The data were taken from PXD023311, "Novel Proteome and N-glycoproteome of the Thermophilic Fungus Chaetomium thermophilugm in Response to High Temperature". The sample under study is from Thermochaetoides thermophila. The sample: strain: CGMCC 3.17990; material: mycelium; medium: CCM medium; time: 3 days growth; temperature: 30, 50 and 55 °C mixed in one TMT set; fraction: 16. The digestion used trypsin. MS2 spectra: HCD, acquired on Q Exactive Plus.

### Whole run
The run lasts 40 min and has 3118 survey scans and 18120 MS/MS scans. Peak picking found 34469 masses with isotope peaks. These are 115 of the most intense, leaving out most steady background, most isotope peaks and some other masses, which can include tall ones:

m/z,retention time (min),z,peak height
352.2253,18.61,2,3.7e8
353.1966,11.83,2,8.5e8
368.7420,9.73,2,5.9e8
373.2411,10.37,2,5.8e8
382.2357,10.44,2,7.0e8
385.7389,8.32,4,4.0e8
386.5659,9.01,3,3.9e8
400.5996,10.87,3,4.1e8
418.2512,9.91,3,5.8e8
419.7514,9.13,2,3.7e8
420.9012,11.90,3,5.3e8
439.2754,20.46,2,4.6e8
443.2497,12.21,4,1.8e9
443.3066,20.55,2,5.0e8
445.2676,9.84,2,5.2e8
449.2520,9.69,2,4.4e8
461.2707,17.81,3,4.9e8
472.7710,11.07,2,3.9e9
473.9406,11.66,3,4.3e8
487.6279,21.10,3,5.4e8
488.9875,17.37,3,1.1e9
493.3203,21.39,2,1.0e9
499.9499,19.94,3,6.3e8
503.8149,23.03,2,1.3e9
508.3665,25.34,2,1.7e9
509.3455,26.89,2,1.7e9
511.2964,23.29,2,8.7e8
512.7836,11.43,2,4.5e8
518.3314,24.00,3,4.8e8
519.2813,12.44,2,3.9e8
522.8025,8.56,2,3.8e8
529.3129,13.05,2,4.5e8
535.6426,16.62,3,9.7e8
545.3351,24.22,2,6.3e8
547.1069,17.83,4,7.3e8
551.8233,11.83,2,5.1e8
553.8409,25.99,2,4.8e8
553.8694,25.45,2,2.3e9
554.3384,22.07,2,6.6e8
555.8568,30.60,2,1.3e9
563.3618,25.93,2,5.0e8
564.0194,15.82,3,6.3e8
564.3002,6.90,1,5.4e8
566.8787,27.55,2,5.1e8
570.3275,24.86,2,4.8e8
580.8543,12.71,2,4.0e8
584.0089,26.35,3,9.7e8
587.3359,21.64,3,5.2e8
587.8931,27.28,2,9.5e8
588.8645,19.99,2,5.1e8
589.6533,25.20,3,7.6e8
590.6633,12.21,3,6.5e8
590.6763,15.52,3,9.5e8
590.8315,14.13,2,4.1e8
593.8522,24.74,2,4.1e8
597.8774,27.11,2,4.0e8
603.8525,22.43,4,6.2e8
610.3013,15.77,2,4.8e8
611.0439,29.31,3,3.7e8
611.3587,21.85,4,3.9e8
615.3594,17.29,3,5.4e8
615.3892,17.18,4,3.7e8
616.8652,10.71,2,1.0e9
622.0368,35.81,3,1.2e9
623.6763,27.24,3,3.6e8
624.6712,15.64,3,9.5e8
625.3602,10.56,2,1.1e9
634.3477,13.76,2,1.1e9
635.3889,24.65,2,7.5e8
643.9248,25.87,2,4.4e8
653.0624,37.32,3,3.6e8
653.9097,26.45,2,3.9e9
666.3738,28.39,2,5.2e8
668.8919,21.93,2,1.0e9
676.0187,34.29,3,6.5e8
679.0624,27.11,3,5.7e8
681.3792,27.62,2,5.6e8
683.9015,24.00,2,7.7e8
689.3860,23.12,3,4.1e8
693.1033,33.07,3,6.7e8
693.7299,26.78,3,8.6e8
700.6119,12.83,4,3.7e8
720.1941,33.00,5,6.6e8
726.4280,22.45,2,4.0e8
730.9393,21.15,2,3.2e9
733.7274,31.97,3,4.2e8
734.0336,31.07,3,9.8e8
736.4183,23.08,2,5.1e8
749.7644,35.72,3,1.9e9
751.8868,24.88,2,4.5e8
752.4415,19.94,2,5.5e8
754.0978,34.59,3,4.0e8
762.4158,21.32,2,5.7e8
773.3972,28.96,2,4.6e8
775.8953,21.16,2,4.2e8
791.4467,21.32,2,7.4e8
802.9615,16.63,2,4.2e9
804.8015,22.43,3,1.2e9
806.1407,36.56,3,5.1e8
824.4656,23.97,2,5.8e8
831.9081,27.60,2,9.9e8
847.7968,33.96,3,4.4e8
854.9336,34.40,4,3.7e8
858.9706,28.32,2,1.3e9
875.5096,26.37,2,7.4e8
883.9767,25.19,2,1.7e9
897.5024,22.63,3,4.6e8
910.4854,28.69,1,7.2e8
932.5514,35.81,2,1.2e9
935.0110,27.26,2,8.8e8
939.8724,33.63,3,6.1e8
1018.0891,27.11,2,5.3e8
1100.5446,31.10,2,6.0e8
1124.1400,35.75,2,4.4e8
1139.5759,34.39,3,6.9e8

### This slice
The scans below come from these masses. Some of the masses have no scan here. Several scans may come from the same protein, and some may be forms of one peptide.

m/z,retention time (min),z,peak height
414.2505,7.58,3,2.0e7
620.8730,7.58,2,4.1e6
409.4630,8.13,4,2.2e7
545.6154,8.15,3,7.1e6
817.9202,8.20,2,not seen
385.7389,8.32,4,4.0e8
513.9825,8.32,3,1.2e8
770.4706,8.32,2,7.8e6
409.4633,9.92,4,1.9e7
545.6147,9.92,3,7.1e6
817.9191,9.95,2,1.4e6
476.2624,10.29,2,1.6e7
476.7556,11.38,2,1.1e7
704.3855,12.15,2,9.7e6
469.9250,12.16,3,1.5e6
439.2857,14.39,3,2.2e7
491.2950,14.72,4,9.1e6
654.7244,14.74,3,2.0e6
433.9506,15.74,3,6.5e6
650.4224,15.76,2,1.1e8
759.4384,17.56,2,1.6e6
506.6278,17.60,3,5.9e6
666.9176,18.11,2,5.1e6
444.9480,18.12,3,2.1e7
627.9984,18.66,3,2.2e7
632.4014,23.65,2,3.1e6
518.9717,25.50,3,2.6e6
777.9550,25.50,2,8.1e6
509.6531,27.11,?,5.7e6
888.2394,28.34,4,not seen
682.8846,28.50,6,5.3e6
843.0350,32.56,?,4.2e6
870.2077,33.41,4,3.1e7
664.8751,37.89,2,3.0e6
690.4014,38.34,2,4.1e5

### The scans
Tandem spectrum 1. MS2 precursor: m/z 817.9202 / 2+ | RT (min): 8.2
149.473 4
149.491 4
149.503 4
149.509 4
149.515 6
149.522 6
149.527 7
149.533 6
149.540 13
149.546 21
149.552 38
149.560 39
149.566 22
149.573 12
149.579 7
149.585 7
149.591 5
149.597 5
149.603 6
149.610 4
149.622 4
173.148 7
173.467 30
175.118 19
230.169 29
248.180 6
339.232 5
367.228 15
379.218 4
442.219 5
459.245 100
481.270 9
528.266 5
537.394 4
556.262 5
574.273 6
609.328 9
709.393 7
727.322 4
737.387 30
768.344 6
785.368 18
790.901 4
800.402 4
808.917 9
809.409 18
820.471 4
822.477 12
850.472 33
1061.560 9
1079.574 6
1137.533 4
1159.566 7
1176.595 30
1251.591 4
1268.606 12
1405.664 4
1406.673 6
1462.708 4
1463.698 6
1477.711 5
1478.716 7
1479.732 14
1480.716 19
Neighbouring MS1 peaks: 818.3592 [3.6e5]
Matched peaks: 175.118 = y1+; 230.169 = intact tag; 339.232 = a1+; 367.228 = b1+; 442.219 = y3-NH3+; 459.245 = y3+; 481.270 = b2+; 556.262 = y4-H2O+; 574.273 = y4+; 609.328 = b3+; 709.393 = a4+; 737.387 = b4+; 768.344 = y6-NH3+; 785.368 = y6+; 808.917 = prec-H2O++; 809.409 = prec-NH3++; 822.477 = a5+; 850.472 = b5+; 1061.560 = b7+; 1137.533 = y9-NH3+; 1159.566 = b8-NH3+; 1176.595 = b8+; 1251.591 = y10-NH3+; 1268.606 = y10+
Sequences that fit:
  [TMT6plex]-HNQQIPNN[Deamidated]HFR, very strong, 99%
Source protein: 60S ribosomal protein L13 (CTHT_0045000, G0S992, Chaetomium thermophilum)

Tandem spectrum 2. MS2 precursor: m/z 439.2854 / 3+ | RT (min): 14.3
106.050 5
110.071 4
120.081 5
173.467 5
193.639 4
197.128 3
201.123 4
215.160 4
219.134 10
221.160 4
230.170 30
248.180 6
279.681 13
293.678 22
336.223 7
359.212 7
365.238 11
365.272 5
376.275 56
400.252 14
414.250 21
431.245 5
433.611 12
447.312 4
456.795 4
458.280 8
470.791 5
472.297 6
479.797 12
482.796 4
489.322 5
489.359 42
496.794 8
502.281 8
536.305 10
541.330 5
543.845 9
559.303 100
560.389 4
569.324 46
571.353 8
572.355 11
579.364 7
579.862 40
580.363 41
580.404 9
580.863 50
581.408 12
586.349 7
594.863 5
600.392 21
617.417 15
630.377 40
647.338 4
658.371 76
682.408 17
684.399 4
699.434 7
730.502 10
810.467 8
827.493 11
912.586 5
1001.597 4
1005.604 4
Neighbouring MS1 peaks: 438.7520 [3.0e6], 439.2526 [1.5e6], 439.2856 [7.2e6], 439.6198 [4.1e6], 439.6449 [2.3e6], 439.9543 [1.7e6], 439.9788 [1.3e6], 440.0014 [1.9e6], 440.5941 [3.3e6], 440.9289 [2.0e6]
Matched peaks: 193.639 = b1++; 230.170 = intact tag; 293.678 = b3++; 376.275 = y1+; 414.250 = b5++; 433.611 = prec-NH3+++; 470.791 = b6++; 489.359 = y2+; 569.324 = b3-NH3+; 586.349 = b3+; 600.392 = y3-NH3+; 617.417 = y3+; 682.408 = b4-NH3+; 699.434 = b4+; 730.502 = y4+; 810.467 = b5-NH3+; 827.493 = b5+
Sequences that fit:
  [TMT6plex]-RAELQLK[TMT6plex], very strong, 99%
Source protein: Importin N-terminal domain-containing protein (CTHT_0011710, G0S0Y8, Chaetomium thermophilum)

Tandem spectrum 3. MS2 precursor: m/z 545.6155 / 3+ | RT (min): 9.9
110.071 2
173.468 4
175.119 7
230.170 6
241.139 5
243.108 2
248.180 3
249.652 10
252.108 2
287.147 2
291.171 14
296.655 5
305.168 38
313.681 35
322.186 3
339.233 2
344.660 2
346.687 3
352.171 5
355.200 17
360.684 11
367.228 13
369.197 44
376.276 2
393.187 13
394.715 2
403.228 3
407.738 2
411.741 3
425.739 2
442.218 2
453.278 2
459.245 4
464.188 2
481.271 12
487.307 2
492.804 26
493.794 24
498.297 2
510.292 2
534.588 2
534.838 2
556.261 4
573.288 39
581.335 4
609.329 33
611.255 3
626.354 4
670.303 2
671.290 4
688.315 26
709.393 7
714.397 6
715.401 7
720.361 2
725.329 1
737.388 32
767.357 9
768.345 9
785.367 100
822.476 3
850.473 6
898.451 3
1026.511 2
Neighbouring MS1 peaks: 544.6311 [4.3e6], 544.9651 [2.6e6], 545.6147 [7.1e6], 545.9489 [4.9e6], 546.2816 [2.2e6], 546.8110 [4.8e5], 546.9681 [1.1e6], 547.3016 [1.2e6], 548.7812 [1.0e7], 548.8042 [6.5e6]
The same neutral mass as scan 1, in a different charge state, but 2 min later. A modification may sit on another residue here, which would move the fragments between the two sites. The peaks in common include scan 1's b1+, b2+, b3+, b4+, b5+, y1+, y3+ and y6+.
Matched peaks: 110.071 = imm(H); 175.119 = y1+; 230.170 = intact tag; 241.139 = b2++; 243.108 = NQ internal; 252.108 = NH internal; 287.147 = y4++; 296.655 = b3-NH3++; 305.168 = b3++; 322.186 = y2+; 339.233 = a1+; 344.660 = y5++; 360.684 = b4-NH3++; 367.228 = b1+; 369.197 = b4++; 393.187 = y6++; 425.739 = b5++; 442.218 = y3-NH3+; 453.278 = a2+; 459.245 = y3+; 464.188 = PN[Deamidated]NH internal; 481.271 = b2+; 556.261 = y4-NH3+; 573.288 = y4+; 581.335 = a3+; 609.329 = b3+; 611.255 = PN[Deamidated]NHF internal; 671.290 = y5-NH3+; 688.315 = y5+; 709.393 = a4+; 720.361 = b4-NH3+; 737.388 = b4+; 768.345 = y6-NH3+; 785.367 = y6+; 822.476 = a5+; 850.473 = b5+; 898.451 = y7+; 1026.511 = y8+
Sequences that fit:
  [TMT6plex]-HNQQIPN[Deamidated]NHFR, very strong, 99%
Source protein: 60S ribosomal protein L13 (CTHT_0045000, G0S992, Chaetomium thermophilum)

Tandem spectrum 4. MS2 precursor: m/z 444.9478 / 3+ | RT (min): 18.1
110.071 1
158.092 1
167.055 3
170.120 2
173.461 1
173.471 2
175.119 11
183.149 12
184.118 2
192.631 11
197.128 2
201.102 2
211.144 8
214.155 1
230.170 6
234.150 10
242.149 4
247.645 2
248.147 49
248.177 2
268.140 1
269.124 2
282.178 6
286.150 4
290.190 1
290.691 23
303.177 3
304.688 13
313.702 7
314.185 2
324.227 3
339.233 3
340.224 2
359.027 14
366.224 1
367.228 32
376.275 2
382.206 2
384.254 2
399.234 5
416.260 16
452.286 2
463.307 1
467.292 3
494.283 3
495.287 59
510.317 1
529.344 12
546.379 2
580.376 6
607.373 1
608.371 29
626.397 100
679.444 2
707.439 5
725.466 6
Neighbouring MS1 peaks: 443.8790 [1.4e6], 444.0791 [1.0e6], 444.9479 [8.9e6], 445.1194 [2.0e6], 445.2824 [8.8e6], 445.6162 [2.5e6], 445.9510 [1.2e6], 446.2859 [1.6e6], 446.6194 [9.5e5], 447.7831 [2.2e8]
Matched peaks: 110.071 = imm(H); 158.092 = y1-NH3+; 175.119 = y1+; 183.149 = PI-CO internal; 184.118 = b1++; 197.128 = VP internal; 211.144 = PI internal; 214.155 = QL-CO internal; 230.170 = intact tag; 242.149 = QL internal; 248.147 = b2++; 286.150 = y2-NH3+; 303.177 = y2+; 304.688 = b3++; 313.702 = y5++; 324.227 = PIL internal; 339.233 = a1+; 367.228 = b1+; 399.234 = y3-NH3+; 416.260 = y3+; 452.286 = PILQ internal; 467.292 = a2+; 495.287 = b2+; 529.344 = y4+; 580.376 = a3+; 608.371 = b3+; 626.397 = y5+; 679.444 = a4+; 707.439 = b4+; 725.466 = y6+
Sequences that fit:
  [TMT6plex]-HQLVPILQR, very strong, 99%
Source protein: Importin N-terminal domain-containing protein (CTHT_0011710, G0S0Y8, Chaetomium thermophilum)

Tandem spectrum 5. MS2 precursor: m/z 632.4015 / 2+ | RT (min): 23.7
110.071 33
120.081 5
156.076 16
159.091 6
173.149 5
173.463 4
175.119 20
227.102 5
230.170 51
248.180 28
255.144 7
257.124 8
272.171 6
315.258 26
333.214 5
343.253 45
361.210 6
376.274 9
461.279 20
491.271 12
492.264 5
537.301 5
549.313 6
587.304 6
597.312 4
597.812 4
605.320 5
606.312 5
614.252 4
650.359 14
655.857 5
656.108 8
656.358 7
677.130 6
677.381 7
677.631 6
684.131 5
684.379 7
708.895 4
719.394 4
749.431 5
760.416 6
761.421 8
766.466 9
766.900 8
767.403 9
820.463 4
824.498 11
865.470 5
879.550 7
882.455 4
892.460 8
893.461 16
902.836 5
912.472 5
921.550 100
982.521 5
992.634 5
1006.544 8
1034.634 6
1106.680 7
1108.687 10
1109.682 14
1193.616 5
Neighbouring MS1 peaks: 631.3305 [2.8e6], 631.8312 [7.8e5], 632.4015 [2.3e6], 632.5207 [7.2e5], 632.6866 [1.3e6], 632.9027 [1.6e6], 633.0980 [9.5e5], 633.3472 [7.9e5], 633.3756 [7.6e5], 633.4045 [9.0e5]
Matched peaks: 175.119 = y1+; 230.170 = intact tag; 255.144 = y2-NH3+; 272.171 = y2+; 315.258 = a1+; 343.253 = b1+; 461.279 = y9++; 537.301 = PPSAAL internal; 766.466 = b6+; 824.498 = y8+; 879.550 = b7+; 921.550 = y9+; 992.634 = b8+
Sequences that fit:
  [TMT6plex]-LPPSAALIPR, very strong, 99%
Source protein: RNA 3'-terminal phosphate cyclase domain-containing protein (CTHT_0014820, G0S1U2, Chaetomium thermophilum)

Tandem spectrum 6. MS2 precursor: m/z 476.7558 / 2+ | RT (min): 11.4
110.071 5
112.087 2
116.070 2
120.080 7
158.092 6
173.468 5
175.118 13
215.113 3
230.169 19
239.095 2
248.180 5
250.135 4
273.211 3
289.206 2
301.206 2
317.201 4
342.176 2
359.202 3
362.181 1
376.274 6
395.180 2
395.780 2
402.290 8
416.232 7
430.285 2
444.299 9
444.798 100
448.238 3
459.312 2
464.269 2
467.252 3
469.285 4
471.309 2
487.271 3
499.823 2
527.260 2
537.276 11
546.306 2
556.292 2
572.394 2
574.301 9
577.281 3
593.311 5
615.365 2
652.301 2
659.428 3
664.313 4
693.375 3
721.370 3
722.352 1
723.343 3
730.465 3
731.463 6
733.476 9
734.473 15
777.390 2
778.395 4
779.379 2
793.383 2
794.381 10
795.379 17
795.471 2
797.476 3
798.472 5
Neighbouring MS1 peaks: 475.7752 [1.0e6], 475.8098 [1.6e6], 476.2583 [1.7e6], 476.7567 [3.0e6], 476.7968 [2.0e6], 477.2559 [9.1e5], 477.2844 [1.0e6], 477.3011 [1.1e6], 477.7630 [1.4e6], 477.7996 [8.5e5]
Matched peaks: 112.087 = imm(R-NH3); 120.080 = imm(F); 158.092 = y1-NH3+; 175.118 = y1+; 215.113 = y2-NH3+; 230.169 = intact tag; 273.211 = a1+; 301.206 = b1+; 362.181 = y3-NH3+; 416.232 = b2+; 487.271 = b3+; 537.276 = y5+; 546.306 = a4+; 556.292 = b4-H2O+; 574.301 = b4+; 652.301 = y6+; 693.375 = a5+; 721.370 = b5+; 778.395 = b6+
Sequences that fit:
  [TMT6plex]-AN[Deamidated]ASFGR, very strong, 99%
Source protein: Mitochondrial carrier protein (CTHT_0007260, G0RYM9, Chaetomium thermophilum)

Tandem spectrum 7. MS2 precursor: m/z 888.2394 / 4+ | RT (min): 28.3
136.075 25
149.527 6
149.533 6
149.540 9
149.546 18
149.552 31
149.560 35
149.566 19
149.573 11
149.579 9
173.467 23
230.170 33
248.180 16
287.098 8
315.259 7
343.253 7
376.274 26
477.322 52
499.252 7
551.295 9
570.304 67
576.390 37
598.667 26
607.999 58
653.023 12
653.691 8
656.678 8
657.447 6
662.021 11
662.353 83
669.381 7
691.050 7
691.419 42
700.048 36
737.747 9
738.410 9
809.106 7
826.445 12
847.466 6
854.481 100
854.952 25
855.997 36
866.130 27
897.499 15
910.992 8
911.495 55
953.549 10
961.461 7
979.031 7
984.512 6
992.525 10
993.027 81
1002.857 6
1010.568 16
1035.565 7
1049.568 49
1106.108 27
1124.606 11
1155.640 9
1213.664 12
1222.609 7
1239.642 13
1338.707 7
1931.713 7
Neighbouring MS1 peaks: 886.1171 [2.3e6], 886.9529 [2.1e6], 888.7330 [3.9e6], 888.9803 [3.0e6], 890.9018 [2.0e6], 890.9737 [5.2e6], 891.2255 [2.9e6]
Matched peaks: 136.075 = imm(Y); 230.170 = intact tag; 287.098 = DNG internal; 376.274 = y1+; 477.322 = y2+; 551.295 = b11+++; 570.304 = b12+++; 576.390 = y3+; 607.999 = b13+++; 662.353 = b14+++; 669.381 = b8++; 691.419 = y4+; 700.048 = b15+++; 737.747 = b16+++; 738.410 = QHK[TMT6plex]D internal; 809.106 = b18+++; 826.445 = b11++; 847.466 = b6-H2O+; 854.481 = y5+; 854.952 = b12++; 866.130 = b20+++; 911.495 = b13++; 953.549 = y6+; 984.512 = b14-NH3++; 993.027 = b14++; 1010.568 = y7+; 1049.568 = b15++; 1106.108 = b16++; 1124.606 = y8+; 1155.640 = b17++; 1222.609 = y9-NH3+; 1239.642 = y9+; 1338.707 = y10+
Sequences that fit:
  [TMT6plex]-AEVAQHK[TMT6plex]DEANGIYIIVDNGVYDVTK[TMT6plex] picked at isotope +1, very strong, 99%
Source protein: Putative cytochrome b5 protein (CTHT_0051810, G0SDH6, Chaetomium thermophilum)

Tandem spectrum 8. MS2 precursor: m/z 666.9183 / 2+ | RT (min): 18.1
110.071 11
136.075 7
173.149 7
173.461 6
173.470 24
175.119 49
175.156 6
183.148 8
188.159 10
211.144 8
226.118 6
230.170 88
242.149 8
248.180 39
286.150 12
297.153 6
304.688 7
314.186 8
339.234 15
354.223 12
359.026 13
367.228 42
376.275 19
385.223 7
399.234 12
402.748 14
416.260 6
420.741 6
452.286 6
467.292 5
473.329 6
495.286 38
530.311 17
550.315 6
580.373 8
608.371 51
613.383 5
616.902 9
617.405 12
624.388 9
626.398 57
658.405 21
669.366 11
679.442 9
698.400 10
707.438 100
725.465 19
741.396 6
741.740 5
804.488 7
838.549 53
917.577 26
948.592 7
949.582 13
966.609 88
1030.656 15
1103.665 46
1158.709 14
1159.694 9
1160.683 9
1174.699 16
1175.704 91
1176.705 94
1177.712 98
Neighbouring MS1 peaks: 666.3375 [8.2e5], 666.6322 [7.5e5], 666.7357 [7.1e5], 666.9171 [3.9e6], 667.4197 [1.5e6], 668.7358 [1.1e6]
The same neutral mass as scan 4, in a different charge state and at about the same time. Shared peaks include that scan's b1+, b2+, b3+, b4+, y1+, y3+, y5+ and y6+.
Matched peaks: 110.071 = imm(H); 175.119 = y1+; 183.148 = PI-CO internal; 211.144 = PI internal; 230.170 = intact tag; 242.149 = QL internal; 286.150 = y2-NH3+; 339.234 = a1+; 354.223 = b4++; 367.228 = b1+; 399.234 = y3-NH3+; 402.748 = b5++; 416.260 = y3+; 452.286 = PILQ internal; 467.292 = a2+; 495.286 = b2+; 580.373 = a3+; 608.371 = b3+; 626.398 = y5+; 658.405 = prec-NH3++; 679.442 = a4+; 707.438 = b4+; 725.465 = y6+; 804.488 = b5+; 838.549 = y7+; 917.577 = b6+; 949.582 = y8-NH3+; 966.609 = y8+; 1030.656 = b7+; 1158.709 = b8+
Sequences that fit:
  [TMT6plex]-HQLVPILQR, very strong, 99%
Source protein: Importin N-terminal domain-containing protein (CTHT_0011710, G0S0Y8, Chaetomium thermophilum)

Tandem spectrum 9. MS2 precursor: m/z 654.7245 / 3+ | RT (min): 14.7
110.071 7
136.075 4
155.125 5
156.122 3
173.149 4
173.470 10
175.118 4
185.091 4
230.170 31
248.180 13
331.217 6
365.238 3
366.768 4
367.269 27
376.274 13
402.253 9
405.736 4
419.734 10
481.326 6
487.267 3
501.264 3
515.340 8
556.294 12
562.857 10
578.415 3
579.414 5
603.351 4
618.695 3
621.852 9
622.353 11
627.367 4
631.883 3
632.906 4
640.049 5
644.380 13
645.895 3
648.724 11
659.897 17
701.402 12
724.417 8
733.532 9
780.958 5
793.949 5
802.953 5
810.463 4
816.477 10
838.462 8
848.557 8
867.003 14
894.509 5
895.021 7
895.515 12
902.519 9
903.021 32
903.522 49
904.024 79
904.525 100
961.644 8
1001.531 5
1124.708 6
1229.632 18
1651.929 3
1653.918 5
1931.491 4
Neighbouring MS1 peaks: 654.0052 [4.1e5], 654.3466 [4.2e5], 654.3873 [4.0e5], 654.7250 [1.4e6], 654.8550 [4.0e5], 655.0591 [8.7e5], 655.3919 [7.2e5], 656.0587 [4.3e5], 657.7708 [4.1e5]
Matched peaks: 110.071 = imm(H); 136.075 = imm(Y); 230.170 = intact tag; 331.217 = b1+; 367.269 = y2++; 376.274 = y1+; 402.253 = b2+; 419.734 = b6++; 481.326 = y4++; 501.264 = b7++; 515.340 = b3+; 562.857 = y5++; 644.380 = b4+; 648.724 = prec-H2O+++; 659.897 = y7++; 701.402 = b5+; 724.417 = y8++; 733.532 = y2+; 780.958 = y9++; 793.949 = b10++; 810.463 = a6+; 816.477 = y10++; 838.462 = b6+; 848.557 = y3+; 961.644 = y4+; 1001.531 = b7+; 1124.708 = y5+; 1229.632 = b9+
Sequences that fit:
  [TMT6plex]-TAIEGHYIDK[TMT6plex]K[TMT6plex], very strong, 99%
Source protein: 40S ribosomal protein S11-like protein (CTHT_0060290, G0SF00, Chaetomium thermophilum)

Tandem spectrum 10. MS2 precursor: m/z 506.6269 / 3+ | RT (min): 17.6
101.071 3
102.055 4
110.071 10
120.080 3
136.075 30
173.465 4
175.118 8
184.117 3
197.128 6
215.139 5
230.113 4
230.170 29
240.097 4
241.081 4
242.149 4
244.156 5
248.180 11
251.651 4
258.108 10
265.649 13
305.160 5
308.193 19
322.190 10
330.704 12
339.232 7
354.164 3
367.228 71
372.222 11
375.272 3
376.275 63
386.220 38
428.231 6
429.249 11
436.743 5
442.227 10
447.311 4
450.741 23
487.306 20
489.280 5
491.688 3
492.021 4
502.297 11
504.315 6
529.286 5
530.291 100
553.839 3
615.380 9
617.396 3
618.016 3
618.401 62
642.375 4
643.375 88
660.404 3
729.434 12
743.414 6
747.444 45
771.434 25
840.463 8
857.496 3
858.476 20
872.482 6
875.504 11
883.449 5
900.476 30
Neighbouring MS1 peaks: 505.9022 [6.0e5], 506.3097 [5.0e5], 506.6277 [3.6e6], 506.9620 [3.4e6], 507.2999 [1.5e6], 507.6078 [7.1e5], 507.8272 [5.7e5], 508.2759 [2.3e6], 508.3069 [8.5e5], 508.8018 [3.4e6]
Matched peaks: 101.071 = imm(Q); 102.055 = imm(E); 110.071 = imm(H); 136.075 = imm(Y); 184.117 = b1++; 230.113 = QE-CO internal; 230.170 = intact tag; 240.097 = QE-H2O internal; 242.149 = LQ internal; 244.156 = y2-H2O++; 258.108 = QE internal; 265.649 = b2++; 322.190 = b3++; 339.232 = a1+; 367.228 = b1+; 376.275 = y1+; 386.220 = b4++; 429.249 = y5-H2O++; 442.227 = b5-NH3++; 450.741 = b5++; 487.306 = y2-H2O+; 502.297 = a2+; 530.291 = b2+; 615.380 = a3+; 618.401 = y3+; 643.375 = b3+; 729.434 = y4-H2O+; 747.444 = y4+; 771.434 = b4+; 857.496 = y5-H2O+; 858.476 = y5-NH3+; 872.482 = a5+; 875.504 = y5+; 883.449 = b5-NH3+; 900.476 = b5+
Sequences that fit:
  [TMT6plex]-HYLQEIEK[TMT6plex], very strong, 99%
Source protein: Importin N-terminal domain-containing protein (CTHT_0011710, G0S0Y8, Chaetomium thermophilum)

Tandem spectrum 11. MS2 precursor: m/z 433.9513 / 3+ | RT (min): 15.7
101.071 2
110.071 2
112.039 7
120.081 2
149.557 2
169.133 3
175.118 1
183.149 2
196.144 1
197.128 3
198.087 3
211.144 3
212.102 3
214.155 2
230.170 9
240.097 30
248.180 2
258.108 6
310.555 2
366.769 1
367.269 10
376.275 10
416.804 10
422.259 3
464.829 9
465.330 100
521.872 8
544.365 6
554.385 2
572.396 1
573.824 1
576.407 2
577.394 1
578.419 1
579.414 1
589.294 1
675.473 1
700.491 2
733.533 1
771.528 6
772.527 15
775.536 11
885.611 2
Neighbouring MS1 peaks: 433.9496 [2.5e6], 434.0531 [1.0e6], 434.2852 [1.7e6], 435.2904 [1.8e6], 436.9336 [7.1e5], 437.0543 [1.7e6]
Matched peaks: 101.071 = imm(Q); 169.133 = PV-CO internal; 183.149 = LP-CO internal; 197.128 = PV internal; 211.144 = LP internal; 230.170 = intact tag; 240.097 = b2-H2O+; 258.108 = b2+; 310.555 = y4+++; 367.269 = y2++; 376.275 = y1+; 416.804 = y3++; 465.330 = y4++; 521.872 = y5++; 554.385 = PVK[TMT6plex] internal; 733.533 = y2+
Sequences that fit:
  [Acetyl]-SQLPVK[TMT6plex]K[TMT6plex], very strong, 99%
Source protein: Aspartate-semialdehyde dehydrogenase (CTHT_0014710, G0S1T1, Chaetomium thermophilum)

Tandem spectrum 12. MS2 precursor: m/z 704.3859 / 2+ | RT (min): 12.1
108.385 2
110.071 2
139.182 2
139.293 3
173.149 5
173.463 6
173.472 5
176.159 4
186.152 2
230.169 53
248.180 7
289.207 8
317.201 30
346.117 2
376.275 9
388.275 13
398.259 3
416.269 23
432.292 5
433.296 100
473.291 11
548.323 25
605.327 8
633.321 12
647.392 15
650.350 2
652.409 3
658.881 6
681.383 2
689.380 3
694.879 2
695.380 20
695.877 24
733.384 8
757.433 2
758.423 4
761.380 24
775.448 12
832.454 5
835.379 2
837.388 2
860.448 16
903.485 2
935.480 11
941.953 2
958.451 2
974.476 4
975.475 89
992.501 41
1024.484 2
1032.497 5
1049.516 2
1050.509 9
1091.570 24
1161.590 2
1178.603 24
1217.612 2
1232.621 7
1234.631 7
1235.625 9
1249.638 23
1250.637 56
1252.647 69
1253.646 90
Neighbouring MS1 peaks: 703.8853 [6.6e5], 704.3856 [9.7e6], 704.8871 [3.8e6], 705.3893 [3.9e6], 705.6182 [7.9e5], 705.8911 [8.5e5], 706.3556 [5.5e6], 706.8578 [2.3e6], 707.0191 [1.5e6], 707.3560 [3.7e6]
Matched peaks: 230.169 = intact tag; 289.207 = a1+; 317.201 = b1+; 346.117 = GC[Carbamidomethyl]Q internal; 376.275 = y1+; 388.275 = a2+; 398.259 = b2-H2O+; 416.269 = b2+; 433.296 = y2+; 473.291 = b3+; 548.323 = y3+; 605.327 = a4+; 633.321 = b4+; 647.392 = y4+; 695.380 = prec-H2O++; 695.877 = prec-NH3++; 733.384 = a5+; 757.433 = y5-H2O+; 758.423 = y5-NH3+; 761.380 = b5+; 775.448 = y5+; 832.454 = a6+; 860.448 = b6+; 935.480 = y6+; 958.451 = b7-NH3+; 975.475 = b7+; 992.501 = y7+; 1032.497 = b8+; 1091.570 = y8+
Sequences that fit:
  [TMT6plex]-SVGC[Carbamidomethyl]QVDGK[TMT6plex], very strong, 99%
Source protein: 60S ribosomal protein L12-like protein (CTHT_0066380, G0SGH8, Chaetomium thermophilum)

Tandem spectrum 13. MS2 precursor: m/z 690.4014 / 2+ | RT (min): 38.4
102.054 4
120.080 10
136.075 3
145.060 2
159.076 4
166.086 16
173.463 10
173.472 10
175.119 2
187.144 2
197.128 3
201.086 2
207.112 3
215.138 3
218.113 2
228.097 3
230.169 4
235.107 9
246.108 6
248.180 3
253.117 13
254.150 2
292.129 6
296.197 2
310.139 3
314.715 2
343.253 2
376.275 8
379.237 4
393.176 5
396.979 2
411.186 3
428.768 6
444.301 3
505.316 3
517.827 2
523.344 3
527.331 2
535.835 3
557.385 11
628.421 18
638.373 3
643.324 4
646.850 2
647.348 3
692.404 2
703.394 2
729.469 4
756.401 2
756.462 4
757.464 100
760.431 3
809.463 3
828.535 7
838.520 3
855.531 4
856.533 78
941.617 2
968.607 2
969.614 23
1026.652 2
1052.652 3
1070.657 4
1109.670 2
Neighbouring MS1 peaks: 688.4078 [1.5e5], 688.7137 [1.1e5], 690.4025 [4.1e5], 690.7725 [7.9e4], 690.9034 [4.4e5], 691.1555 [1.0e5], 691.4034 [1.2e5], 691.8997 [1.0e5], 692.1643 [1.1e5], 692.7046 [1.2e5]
Matched peaks: 102.054 = imm(E); 120.080 = imm(F); 145.060 = GS internal; 159.076 = TG internal; 166.086 = y1+; 187.144 = TL-CO internal; 197.128 = TL-H2O internal; 201.086 = AE internal; 215.138 = TL internal; 228.097 = TGS-H2O internal; 230.169 = intact tag; 235.107 = y2-H2O+; 246.108 = TGS internal; 253.117 = y2+; 292.129 = y3-H2O+; 310.139 = y3+; 343.253 = b1+; 393.176 = y4-H2O+; 411.186 = y4+; 444.301 = b2+; 557.385 = b3+; 628.421 = b4+; 729.469 = a5+; 757.464 = b5+; 828.535 = a6+; 838.520 = b6-H2O+; 856.533 = b6+; 941.617 = a7+; 969.614 = b7+; 1052.652 = b8-H2O+; 1070.657 = b8+; 1109.670 = b9-H2O+
Sequences that fit:
  [TMT6plex]-LTLAEVLTGSF, very strong, 99%
Source protein: Glutathione S-transferase-like protein (CTHT_0011210, G0S0T9, Chaetomium thermophilum)

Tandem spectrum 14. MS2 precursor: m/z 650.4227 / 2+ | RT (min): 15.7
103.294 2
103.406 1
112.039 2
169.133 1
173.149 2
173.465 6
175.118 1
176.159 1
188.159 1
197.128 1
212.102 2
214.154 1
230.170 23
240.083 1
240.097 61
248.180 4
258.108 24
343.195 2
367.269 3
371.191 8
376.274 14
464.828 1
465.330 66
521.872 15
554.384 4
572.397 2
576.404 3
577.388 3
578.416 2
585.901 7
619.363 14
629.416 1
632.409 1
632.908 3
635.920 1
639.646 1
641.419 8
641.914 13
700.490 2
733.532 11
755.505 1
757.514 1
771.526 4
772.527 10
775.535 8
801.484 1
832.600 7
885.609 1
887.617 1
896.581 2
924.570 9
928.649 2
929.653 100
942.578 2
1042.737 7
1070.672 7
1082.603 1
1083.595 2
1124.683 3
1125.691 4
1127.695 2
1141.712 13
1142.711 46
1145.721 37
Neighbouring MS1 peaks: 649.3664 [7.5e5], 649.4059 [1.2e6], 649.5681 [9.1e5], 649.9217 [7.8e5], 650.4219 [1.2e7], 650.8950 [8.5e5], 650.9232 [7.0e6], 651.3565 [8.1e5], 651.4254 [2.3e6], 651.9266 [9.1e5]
Same neutral mass as scan 11, in a different charge state and at about the same time. Recurring here: that scan's b2+, y1+, y2+, y4++ and y5++.
Matched peaks: 169.133 = PV-CO internal; 197.128 = PV internal; 230.170 = intact tag; 240.097 = b2-H2O+; 258.108 = b2+; 343.195 = a3+; 371.191 = b3+; 376.274 = y1+; 465.330 = y4++; 521.872 = y5++; 554.384 = PVK[TMT6plex] internal; 577.388 = y6-NH3++; 585.901 = y6++; 641.419 = prec-H2O++; 641.914 = prec-NH3++; 733.532 = y2+; 832.600 = y3+; 924.570 = b6+; 929.653 = y4+; 1042.737 = y5+
Sequences that fit:
  [Acetyl]-SQLPVK[TMT6plex]K[TMT6plex], very strong, 99%
Source protein: Aspartate-semialdehyde dehydrogenase (CTHT_0014710, G0S1T1, Chaetomium thermophilum)

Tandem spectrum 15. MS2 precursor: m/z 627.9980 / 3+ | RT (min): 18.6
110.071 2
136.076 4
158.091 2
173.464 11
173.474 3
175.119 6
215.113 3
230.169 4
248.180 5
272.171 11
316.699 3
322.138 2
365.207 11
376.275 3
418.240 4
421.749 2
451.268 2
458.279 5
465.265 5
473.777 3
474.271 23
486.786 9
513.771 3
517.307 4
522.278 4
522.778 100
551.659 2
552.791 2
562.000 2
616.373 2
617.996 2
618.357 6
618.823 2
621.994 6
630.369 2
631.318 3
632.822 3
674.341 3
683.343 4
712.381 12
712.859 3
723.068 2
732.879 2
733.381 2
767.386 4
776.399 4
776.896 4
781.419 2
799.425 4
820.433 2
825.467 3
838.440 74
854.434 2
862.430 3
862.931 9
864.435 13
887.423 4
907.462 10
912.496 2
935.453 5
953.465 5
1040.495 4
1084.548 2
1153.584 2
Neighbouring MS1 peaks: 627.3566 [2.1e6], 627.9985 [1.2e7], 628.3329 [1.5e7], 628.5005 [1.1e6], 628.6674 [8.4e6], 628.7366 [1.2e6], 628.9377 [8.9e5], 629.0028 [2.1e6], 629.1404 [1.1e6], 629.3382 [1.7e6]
Matched peaks: 136.076 = imm(Y); 158.091 = y1-NH3+; 175.119 = y1+; 215.113 = y2-NH3+; 230.169 = intact tag; 322.138 = GYT internal; 365.207 = b4++; 418.240 = y4+; 421.749 = b5++; 458.279 = b2+; 465.265 = b6++; 513.771 = b7-H2O++; 517.307 = y5+; 522.778 = b7++; 618.357 = y6+; 621.994 = prec-H2O+++; 632.822 = b9++; 674.341 = b10-H2O++; 683.343 = b10++; 712.381 = b4-NH3+; 712.859 = y13++; 732.879 = b11++; 733.381 = b11++ 13C; 767.386 = b12-H2O++; 776.399 = b12++; 776.896 = b12++ 13C; 781.419 = y7+; 820.433 = y8-H2O+; 825.467 = b5-NH3+; 838.440 = y8+; 854.434 = b14++; 912.496 = b6-NH3+; 935.453 = y9-H2O+; 953.465 = y9+; 1040.495 = y10+; 1084.548 = b8-NH3+; 1153.584 = y11+
Sequences that fit:
  [TMT6plex]-LDRDLSN[Deamidated]GYTVSVGR, very strong, 99%
Source protein: Aspartate-semialdehyde dehydrogenase (CTHT_0014710, G0S1T1, Chaetomium thermophilum)

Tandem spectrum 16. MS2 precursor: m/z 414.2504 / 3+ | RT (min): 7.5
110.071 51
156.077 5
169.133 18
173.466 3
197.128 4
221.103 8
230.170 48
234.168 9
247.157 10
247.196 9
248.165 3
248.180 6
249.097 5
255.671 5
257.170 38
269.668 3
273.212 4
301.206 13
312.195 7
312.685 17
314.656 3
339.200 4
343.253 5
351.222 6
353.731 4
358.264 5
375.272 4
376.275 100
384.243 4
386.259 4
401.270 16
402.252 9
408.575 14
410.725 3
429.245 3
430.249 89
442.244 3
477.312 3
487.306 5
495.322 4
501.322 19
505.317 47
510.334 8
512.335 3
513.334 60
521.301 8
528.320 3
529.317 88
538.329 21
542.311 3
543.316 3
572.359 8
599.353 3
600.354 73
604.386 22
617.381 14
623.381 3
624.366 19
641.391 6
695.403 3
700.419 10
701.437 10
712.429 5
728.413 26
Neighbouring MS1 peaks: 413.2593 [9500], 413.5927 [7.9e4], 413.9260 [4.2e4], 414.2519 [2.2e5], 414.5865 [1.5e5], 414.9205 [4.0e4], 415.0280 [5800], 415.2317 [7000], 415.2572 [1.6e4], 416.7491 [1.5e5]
Matched peaks: 110.071 = imm(H); 230.170 = intact tag; 257.170 = y2++; 273.212 = a1+; 301.206 = b1+; 312.685 = y3-NH3++; 358.264 = y1-H2O+; 376.275 = y1+; 402.252 = a2+; 408.575 = prec-NH3+++; 430.249 = b2+; 495.322 = y2-H2O+; 501.322 = a3+; 513.334 = y2+; 529.317 = b3+; 572.359 = a4+; 600.354 = b4+; 623.381 = y3-H2O+; 624.366 = y3-NH3+; 641.391 = y3+; 695.403 = y4-NH3+; 700.419 = a5+; 712.429 = y4+; 728.413 = b5+
Sequences that fit:
  [TMT6plex]-AEVAQHK[TMT6plex], very strong, 99%
Source protein: Putative cytochrome b5 protein (CTHT_0051810, G0SDH6, Chaetomium thermophilum)

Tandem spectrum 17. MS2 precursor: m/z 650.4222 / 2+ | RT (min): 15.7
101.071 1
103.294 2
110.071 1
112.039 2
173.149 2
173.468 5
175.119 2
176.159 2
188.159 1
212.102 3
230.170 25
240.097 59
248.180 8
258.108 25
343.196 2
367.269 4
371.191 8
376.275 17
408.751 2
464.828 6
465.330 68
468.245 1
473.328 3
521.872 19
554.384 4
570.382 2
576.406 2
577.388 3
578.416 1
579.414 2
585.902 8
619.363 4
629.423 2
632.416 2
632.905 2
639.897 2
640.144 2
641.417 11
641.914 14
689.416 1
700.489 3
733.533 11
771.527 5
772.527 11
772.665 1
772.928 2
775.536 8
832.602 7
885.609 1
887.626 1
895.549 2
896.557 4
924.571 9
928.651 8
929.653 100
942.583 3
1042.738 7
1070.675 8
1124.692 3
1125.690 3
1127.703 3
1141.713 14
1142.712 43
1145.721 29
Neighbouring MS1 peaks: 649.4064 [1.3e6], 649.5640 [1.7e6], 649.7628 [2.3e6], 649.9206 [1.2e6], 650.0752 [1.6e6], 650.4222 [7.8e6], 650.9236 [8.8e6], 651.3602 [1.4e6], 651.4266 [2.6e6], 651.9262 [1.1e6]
Same precursor as scan 14 and at about the same time. The peaks in common include scan 14's y1+, y2+, y3+, y4+, y4++, y5+, y5++ and y6++.
Matched peaks: 101.071 = imm(Q); 230.170 = intact tag; 240.097 = b2-H2O+; 258.108 = b2+; 343.196 = a3+; 371.191 = b3+; 376.275 = y1+; 465.330 = y4++; 468.245 = b4+; 521.872 = y5++; 554.384 = PVK[TMT6plex] internal; 577.388 = y6-NH3++; 585.902 = y6++; 641.417 = prec-H2O++; 641.914 = prec-NH3++; 733.533 = y2+; 832.602 = y3+; 924.571 = b6+; 929.653 = y4+; 1042.738 = y5+
Sequences that fit:
  [Acetyl]-SQLPVK[TMT6plex]K[TMT6plex], very strong, 99%
Source protein: Aspartate-semialdehyde dehydrogenase (CTHT_0014710, G0S1T1, Chaetomium thermophilum)

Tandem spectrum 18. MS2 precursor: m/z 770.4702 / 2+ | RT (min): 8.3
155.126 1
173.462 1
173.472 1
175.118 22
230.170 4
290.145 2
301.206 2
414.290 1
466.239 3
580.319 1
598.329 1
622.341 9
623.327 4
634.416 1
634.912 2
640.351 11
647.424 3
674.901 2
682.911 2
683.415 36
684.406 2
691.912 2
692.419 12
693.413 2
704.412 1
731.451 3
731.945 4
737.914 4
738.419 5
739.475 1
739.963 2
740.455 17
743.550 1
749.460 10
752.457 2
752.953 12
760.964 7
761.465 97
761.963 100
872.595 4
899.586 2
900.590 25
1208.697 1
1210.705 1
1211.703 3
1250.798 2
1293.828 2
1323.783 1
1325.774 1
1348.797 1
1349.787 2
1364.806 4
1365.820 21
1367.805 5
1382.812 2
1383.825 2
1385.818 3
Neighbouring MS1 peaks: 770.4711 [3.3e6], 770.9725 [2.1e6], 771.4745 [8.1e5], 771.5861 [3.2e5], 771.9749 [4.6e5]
Matched peaks: 175.118 = y1+; 230.170 = intact tag; 290.145 = y2+; 301.206 = b1+; 414.290 = b2+; 466.239 = PPRD internal; 622.341 = y5-H2O+; 623.327 = y5-NH3+; 640.351 = y5+; 674.901 = b8-NH3++; 683.415 = b8++; 743.550 = a3+; 761.465 = prec-H2O++; 761.963 = prec-NH3++; 872.595 = a4+; 900.590 = b4+; 1250.798 = b7+; 1348.797 = b8-NH3+; 1365.820 = b8+
Sequences that fit:
  [TMT6plex]-ALK[TMT6plex]EPPRDR, very strong, 98%
Source protein: 60S ribosomal protein L12-like protein (CTHT_0066380, G0SGH8, Chaetomium thermophilum)

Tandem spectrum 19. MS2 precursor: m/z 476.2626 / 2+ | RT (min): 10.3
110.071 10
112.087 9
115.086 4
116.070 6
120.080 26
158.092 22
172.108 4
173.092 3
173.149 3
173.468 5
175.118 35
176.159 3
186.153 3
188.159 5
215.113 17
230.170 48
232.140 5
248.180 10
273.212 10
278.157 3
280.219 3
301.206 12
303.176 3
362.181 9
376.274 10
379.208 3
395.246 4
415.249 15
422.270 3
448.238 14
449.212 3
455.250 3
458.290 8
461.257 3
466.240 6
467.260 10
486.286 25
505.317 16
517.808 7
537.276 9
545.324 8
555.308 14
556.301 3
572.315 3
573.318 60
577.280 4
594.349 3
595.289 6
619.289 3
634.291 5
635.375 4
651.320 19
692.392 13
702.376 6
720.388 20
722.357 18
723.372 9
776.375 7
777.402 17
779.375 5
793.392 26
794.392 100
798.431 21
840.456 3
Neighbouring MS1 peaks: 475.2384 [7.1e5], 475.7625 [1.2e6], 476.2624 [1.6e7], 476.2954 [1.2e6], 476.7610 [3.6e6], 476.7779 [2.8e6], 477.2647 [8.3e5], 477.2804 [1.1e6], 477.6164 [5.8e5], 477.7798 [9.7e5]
Compared with scan 6, the neutral mass is about 0.99 Da lighter. The peaks in common include that scan's b1+, y1+ and y5+. Shifted by that mass: scan 6's b2+ to 415.249, b3+ to 486.286, b4+ to 573.318, b5+ to 720.388, b6+ to 777.402.
Matched peaks: 112.087 = imm(R-NH3); 120.080 = imm(F); 158.092 = y1-NH3+; 175.118 = y1+; 215.113 = y2-NH3+; 230.170 = intact tag; 232.140 = y2+; 273.212 = a1+; 301.206 = b1+; 362.181 = y3-NH3+; 379.208 = y3+; 415.249 = b2+; 449.212 = y4-NH3+; 458.290 = a3+; 466.240 = y4+; 467.260 = prec-H2O++; 486.286 = b3+; 537.276 = y5+; 545.324 = a4+; 555.308 = b4-H2O+; 573.318 = b4+; 634.291 = y6-NH3+; 651.320 = y6+; 692.392 = a5+; 702.376 = b5-H2O+; 720.388 = b5+; 777.402 = b6+
Sequences that fit:
  [TMT6plex]-ANASFGR, very strong, 99%
Source protein: Mitochondrial carrier protein (CTHT_0007260, G0RYM9, Chaetomium thermophilum)

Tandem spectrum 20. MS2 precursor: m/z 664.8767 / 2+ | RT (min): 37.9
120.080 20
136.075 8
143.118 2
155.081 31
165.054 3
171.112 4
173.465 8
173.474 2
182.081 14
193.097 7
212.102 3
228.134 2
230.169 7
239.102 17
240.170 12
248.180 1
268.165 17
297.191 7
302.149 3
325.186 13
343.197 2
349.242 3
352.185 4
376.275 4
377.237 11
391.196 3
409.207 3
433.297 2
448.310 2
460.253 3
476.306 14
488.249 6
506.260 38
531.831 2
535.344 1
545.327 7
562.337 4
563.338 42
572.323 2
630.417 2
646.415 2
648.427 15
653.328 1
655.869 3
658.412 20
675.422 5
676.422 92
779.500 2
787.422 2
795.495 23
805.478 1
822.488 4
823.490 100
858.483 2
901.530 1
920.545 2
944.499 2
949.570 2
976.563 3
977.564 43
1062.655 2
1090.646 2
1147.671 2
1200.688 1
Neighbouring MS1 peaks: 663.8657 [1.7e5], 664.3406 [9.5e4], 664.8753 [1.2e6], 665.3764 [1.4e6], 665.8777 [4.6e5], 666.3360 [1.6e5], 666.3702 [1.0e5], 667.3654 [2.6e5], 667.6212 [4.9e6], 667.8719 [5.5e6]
Matched peaks: 120.080 = imm(F); 136.075 = imm(Y); 143.118 = GL-CO internal; 155.081 = PG internal; 171.112 = GL internal; 182.081 = y1+; 228.134 = GLG internal; 230.169 = intact tag; 239.102 = y2+; 268.165 = PGL internal; 302.149 = FPG internal; 325.186 = PGLG internal; 349.242 = a1+; 352.185 = y3+; 377.237 = b1+; 391.196 = y4-H2O+; 409.207 = y4+; 448.310 = a2+; 476.306 = b2+; 506.260 = y5+; 535.344 = a3+; 545.327 = b3-H2O+; 563.338 = b3+; 648.427 = a4+; 653.328 = y6+; 655.869 = prec-H2O++; 658.412 = b4-H2O+; 676.422 = b4+; 795.495 = a5+; 805.478 = b5-H2O+; 823.490 = b5+; 920.545 = b6+; 949.570 = a7+; 977.564 = b7+; 1062.655 = a8+; 1090.646 = b8+; 1147.671 = b9+
Sequences that fit:
  [TMT6plex]-FVSLFPGLGY, very strong, 99%
Source protein: Mitochondrial carrier protein (CTHT_0007260, G0RYM9, Chaetomium thermophilum)

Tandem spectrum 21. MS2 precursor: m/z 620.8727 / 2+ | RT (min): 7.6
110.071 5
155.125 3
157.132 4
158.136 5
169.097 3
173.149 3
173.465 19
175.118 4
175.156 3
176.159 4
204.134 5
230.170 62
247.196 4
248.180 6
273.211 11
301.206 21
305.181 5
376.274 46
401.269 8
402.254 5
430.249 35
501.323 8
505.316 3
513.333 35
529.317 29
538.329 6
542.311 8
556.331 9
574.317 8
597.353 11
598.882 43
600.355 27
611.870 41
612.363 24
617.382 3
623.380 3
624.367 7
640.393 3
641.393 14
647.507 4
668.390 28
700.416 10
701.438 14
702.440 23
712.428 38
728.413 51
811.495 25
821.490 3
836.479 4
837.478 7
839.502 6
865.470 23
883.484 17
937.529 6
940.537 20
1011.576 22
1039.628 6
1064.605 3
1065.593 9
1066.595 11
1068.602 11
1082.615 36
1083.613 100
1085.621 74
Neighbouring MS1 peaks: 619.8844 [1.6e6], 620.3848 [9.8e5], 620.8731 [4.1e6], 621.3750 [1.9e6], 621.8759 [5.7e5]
Same neutral mass as scan 16, in a different charge state and at about the same time. Shared peaks include scan 16's b2+, b3+, b4+, b5+, y1+, y2+, y3+ and y4+.
Matched peaks: 110.071 = imm(H); 230.170 = intact tag; 273.211 = a1+; 301.206 = b1+; 376.274 = y1+; 402.254 = a2+; 430.249 = b2+; 501.323 = a3+; 513.333 = y2+; 529.317 = b3+; 600.355 = b4+; 611.870 = prec-H2O++; 612.363 = prec-NH3++; 623.380 = y3-H2O+; 624.367 = y3-NH3+; 641.393 = y3+; 700.416 = a5+; 712.428 = y4+; 728.413 = b5+; 811.495 = y5+; 837.478 = a6+; 865.470 = b6+; 940.537 = y6+
Sequences that fit:
  [TMT6plex]-AEVAQHK[TMT6plex], very strong, 99%
Source protein: Putative cytochrome b5 protein (CTHT_0051810, G0SDH6, Chaetomium thermophilum)

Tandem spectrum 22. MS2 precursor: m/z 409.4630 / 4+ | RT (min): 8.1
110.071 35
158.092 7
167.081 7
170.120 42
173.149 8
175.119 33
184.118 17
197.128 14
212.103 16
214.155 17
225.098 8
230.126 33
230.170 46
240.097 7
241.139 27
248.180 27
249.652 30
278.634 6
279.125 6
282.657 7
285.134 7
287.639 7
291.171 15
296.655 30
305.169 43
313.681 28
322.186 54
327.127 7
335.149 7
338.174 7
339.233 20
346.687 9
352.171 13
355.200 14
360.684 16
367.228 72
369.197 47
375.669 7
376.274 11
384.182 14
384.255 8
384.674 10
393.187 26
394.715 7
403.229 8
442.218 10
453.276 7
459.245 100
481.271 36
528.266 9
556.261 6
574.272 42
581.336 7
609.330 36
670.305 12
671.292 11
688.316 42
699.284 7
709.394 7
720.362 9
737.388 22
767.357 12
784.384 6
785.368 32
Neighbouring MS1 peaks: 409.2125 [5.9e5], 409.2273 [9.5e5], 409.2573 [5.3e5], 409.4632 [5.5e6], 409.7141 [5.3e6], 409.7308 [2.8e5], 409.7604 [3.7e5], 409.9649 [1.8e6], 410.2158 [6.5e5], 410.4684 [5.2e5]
Same neutral mass as scan 3, in a different charge state, but 2 min earlier. A modification may sit on another residue here, which would move the fragments between the two sites. Shared peaks include that scan's b4+, b4++, y1+, y2+, y3+, y5+, y6+ and y6++.
Matched peaks: 110.071 = imm(H); 158.092 = y1-NH3+; 175.119 = y1+; 184.118 = b1++; 212.103 = PN internal; 230.126 = y3++; 230.170 = intact tag; 241.139 = b2++; 279.125 = y4-NH3++; 285.134 = HF internal; 287.639 = y4++; 296.655 = b3-NH3++; 305.169 = b3++; 322.186 = y2+; 327.127 = PNN[Deamidated] internal; 339.233 = a1+; 360.684 = b4-NH3++; 367.228 = b1+; 369.197 = b4++; 384.674 = y6-NH3++; 393.187 = y6++; 442.218 = y3-NH3+; 453.276 = a2+; 459.245 = y3+; 481.271 = b2+; 556.261 = y4-H2O+; 574.272 = y4+; 581.336 = a3+; 609.330 = b3+; 671.292 = y5-NH3+; 688.316 = y5+; 709.394 = a4+; 720.362 = b4-NH3+; 737.388 = b4+; 785.368 = y6+
Sequences that fit:
  [TMT6plex]-HNQQIPNN[Deamidated]HFR, strong, 90%
  [TMT6plex]-HNQQIPN[Deamidated]NHFR, very weak, 5%
The peaks do not settle the modification site.
Source protein: 60S ribosomal protein L13 (CTHT_0045000, G0S992, Chaetomium thermophilum)

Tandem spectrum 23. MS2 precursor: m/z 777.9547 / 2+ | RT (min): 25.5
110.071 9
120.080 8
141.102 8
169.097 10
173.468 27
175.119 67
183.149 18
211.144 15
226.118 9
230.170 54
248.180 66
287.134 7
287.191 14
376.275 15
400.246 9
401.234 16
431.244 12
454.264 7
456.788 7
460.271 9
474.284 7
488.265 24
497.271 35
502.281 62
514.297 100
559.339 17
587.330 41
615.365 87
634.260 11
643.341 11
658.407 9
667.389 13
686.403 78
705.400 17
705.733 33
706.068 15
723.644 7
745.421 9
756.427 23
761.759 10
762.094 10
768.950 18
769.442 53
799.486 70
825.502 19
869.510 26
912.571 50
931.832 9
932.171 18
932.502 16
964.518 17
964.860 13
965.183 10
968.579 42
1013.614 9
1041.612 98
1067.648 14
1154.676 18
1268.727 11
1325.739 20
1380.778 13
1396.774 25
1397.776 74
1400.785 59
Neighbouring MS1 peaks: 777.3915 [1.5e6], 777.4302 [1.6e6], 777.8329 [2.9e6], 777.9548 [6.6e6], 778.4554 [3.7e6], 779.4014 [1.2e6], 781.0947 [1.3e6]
Matched peaks: 175.119 = y1+; 183.149 = PL-CO internal; 211.144 = PL internal; 230.170 = intact tag; 287.134 = y2-NH3+; 287.191 = b1+; 401.234 = b2+; 460.271 = a3+; 488.265 = b3+; 497.271 = y4-NH3+; 514.297 = y4+; 559.339 = a4+; 587.330 = b4+; 643.341 = y5+; 658.407 = a5+; 686.403 = b5+; 756.427 = y6+; 768.950 = prec-H2O++; 769.442 = prec-NH3++; 799.486 = b6+; 869.510 = y7+; 912.571 = b7+; 968.579 = y8+; 1013.614 = a8+; 1041.612 = b8+; 1067.648 = y9+; 1154.676 = y10+; 1268.727 = y11+
Sequences that fit:
  [TMT6plex]-GNSVVILEPLER, very strong, 99%
Source protein: Small nuclear ribonucleoprotein G (CTHT_0074540, G0SI53, Chaetomium thermophilum)

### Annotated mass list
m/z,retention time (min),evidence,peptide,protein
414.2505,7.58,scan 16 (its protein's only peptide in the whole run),[TMT6plex]-AEVAQHK[TMT6plex],Putative cytochrome b5 protein (G0SDH6) (rests on one peptide)
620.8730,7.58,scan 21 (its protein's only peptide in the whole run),[TMT6plex]-AEVAQHK[TMT6plex],Putative cytochrome b5 protein (G0SDH6) (rests on one peptide)
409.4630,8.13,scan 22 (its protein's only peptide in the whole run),[TMT6plex]-HNQQIPNN[Deamidated]HFR (site uncertain),60S ribosomal protein L13 (G0S992) (rests on one peptide)
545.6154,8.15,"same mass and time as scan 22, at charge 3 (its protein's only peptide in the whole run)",[TMT6plex]-HNQQIPNN[Deamidated]HFR (site uncertain),60S ribosomal protein L13 (G0S992) (rests on one peptide)
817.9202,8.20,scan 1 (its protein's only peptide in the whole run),[TMT6plex]-HNQQIPNN[Deamidated]HFR,60S ribosomal protein L13 (G0S992) (rests on one peptide)
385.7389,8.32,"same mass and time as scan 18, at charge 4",[TMT6plex]-ALK[TMT6plex]EPPRDR,60S ribosomal protein L12-like protein (G0SGH8)
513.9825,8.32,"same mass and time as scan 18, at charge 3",[TMT6plex]-ALK[TMT6plex]EPPRDR,60S ribosomal protein L12-like protein (G0SGH8)
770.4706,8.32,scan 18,[TMT6plex]-ALK[TMT6plex]EPPRDR,60S ribosomal protein L12-like protein (G0SGH8)
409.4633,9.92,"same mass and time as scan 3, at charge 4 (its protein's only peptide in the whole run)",[TMT6plex]-HNQQIPN[Deamidated]NHFR,60S ribosomal protein L13 (G0S992) (rests on one peptide)
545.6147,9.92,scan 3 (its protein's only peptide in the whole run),[TMT6plex]-HNQQIPN[Deamidated]NHFR,60S ribosomal protein L13 (G0S992) (rests on one peptide)
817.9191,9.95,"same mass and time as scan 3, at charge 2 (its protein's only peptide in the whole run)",[TMT6plex]-HNQQIPN[Deamidated]NHFR,60S ribosomal protein L13 (G0S992) (rests on one peptide)
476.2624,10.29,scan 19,[TMT6plex]-ANASFGR,Mitochondrial carrier protein (G0RYM9)
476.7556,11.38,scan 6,[TMT6plex]-AN[Deamidated]ASFGR,Mitochondrial carrier protein (G0RYM9)
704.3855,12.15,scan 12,[TMT6plex]-SVGC[Carbamidomethyl]QVDGK[TMT6plex],60S ribosomal protein L12-like protein (G0SGH8)
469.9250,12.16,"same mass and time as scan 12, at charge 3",[TMT6plex]-SVGC[Carbamidomethyl]QVDGK[TMT6plex],60S ribosomal protein L12-like protein (G0SGH8)
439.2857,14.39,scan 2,[TMT6plex]-RAELQLK[TMT6plex],Importin N-terminal domain-containing protein (G0S0Y8)
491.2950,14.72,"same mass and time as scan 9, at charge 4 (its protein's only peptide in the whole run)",[TMT6plex]-TAIEGHYIDK[TMT6plex]K[TMT6plex],40S ribosomal protein S11-like protein (G0SF00) (rests on one peptide)
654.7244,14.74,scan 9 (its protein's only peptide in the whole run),[TMT6plex]-TAIEGHYIDK[TMT6plex]K[TMT6plex],40S ribosomal protein S11-like protein (G0SF00) (rests on one peptide)
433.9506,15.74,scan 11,[Acetyl]-SQLPVK[TMT6plex]K[TMT6plex],Aspartate-semialdehyde dehydrogenase (G0S1T1)
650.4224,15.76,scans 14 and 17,[Acetyl]-SQLPVK[TMT6plex]K[TMT6plex],Aspartate-semialdehyde dehydrogenase (G0S1T1)
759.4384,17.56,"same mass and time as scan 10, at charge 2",[TMT6plex]-HYLQEIEK[TMT6plex],Importin N-terminal domain-containing protein (G0S0Y8)
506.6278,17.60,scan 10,[TMT6plex]-HYLQEIEK[TMT6plex],Importin N-terminal domain-containing protein (G0S0Y8)
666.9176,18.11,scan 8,[TMT6plex]-HQLVPILQR,Importin N-terminal domain-containing protein (G0S0Y8)
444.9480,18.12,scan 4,[TMT6plex]-HQLVPILQR,Importin N-terminal domain-containing protein (G0S0Y8)
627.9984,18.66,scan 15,[TMT6plex]-LDRDLSN[Deamidated]GYTVSVGR,Aspartate-semialdehyde dehydrogenase (G0S1T1)
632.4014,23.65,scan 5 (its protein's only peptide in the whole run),[TMT6plex]-LPPSAALIPR,RNA 3'-terminal phosphate cyclase domain-containing protein (G0S1U2) (rests on one peptide)
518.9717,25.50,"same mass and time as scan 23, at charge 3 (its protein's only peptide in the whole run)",[TMT6plex]-GNSVVILEPLER,Small nuclear ribonucleoprotein G (G0SI53) (rests on one peptide)
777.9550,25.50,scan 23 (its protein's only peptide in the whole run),[TMT6plex]-GNSVVILEPLER,Small nuclear ribonucleoprotein G (G0SI53) (rests on one peptide)
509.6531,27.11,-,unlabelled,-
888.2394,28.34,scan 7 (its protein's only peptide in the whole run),[TMT6plex]-AEVAQHK[TMT6plex]DEANGIYIIVDNGVYDVTK[TMT6plex] picked at isotope +1,Putative cytochrome b5 protein (G0SDH6) (rests on one peptide)
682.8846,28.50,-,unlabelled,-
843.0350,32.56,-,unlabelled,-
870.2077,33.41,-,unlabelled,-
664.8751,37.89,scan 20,[TMT6plex]-FVSLFPGLGY,Mitochondrial carrier protein (G0RYM9)
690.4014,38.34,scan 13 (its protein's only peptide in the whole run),[TMT6plex]-LTLAEVLTGSF,Glutathione S-transferase-like protein (G0S0T9) (rests on one peptide)

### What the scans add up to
- Scans 2, 4, 8 and 10: 3 peptides of Importin N-terminal domain-containing protein (CTHT_0011710, G0S0Y8, Chaetomium thermophilum). These scans cover residues 23-29, 106-114 and 306-313 of its 1054 residues.
- Scans 6, 19 and 20: 2 peptides of Mitochondrial carrier protein (CTHT_0007260, G0RYM9, Chaetomium thermophilum). These scans cover residues 66-72 and 74-83 of its 305 residues.
- Scans 7, 16 and 21: 2 peptides of Putative cytochrome b5 protein (CTHT_0051810, G0SDH6, Chaetomium thermophilum). These scans cover residues 8-33 of its 84 residues.
- Scans 11, 14, 15 and 17: 2 peptides of Aspartate-semialdehyde dehydrogenase (CTHT_0014710, G0S1T1, Chaetomium thermophilum). These scans cover residues 2-8 and 307-321 of its 362 residues.
- Scans 12 and 18: 2 peptides of 60S ribosomal protein L12-like protein (CTHT_0066380, G0SGH8, Chaetomium thermophilum). These scans cover residues 84-92 and 138-146 of its 165 residues.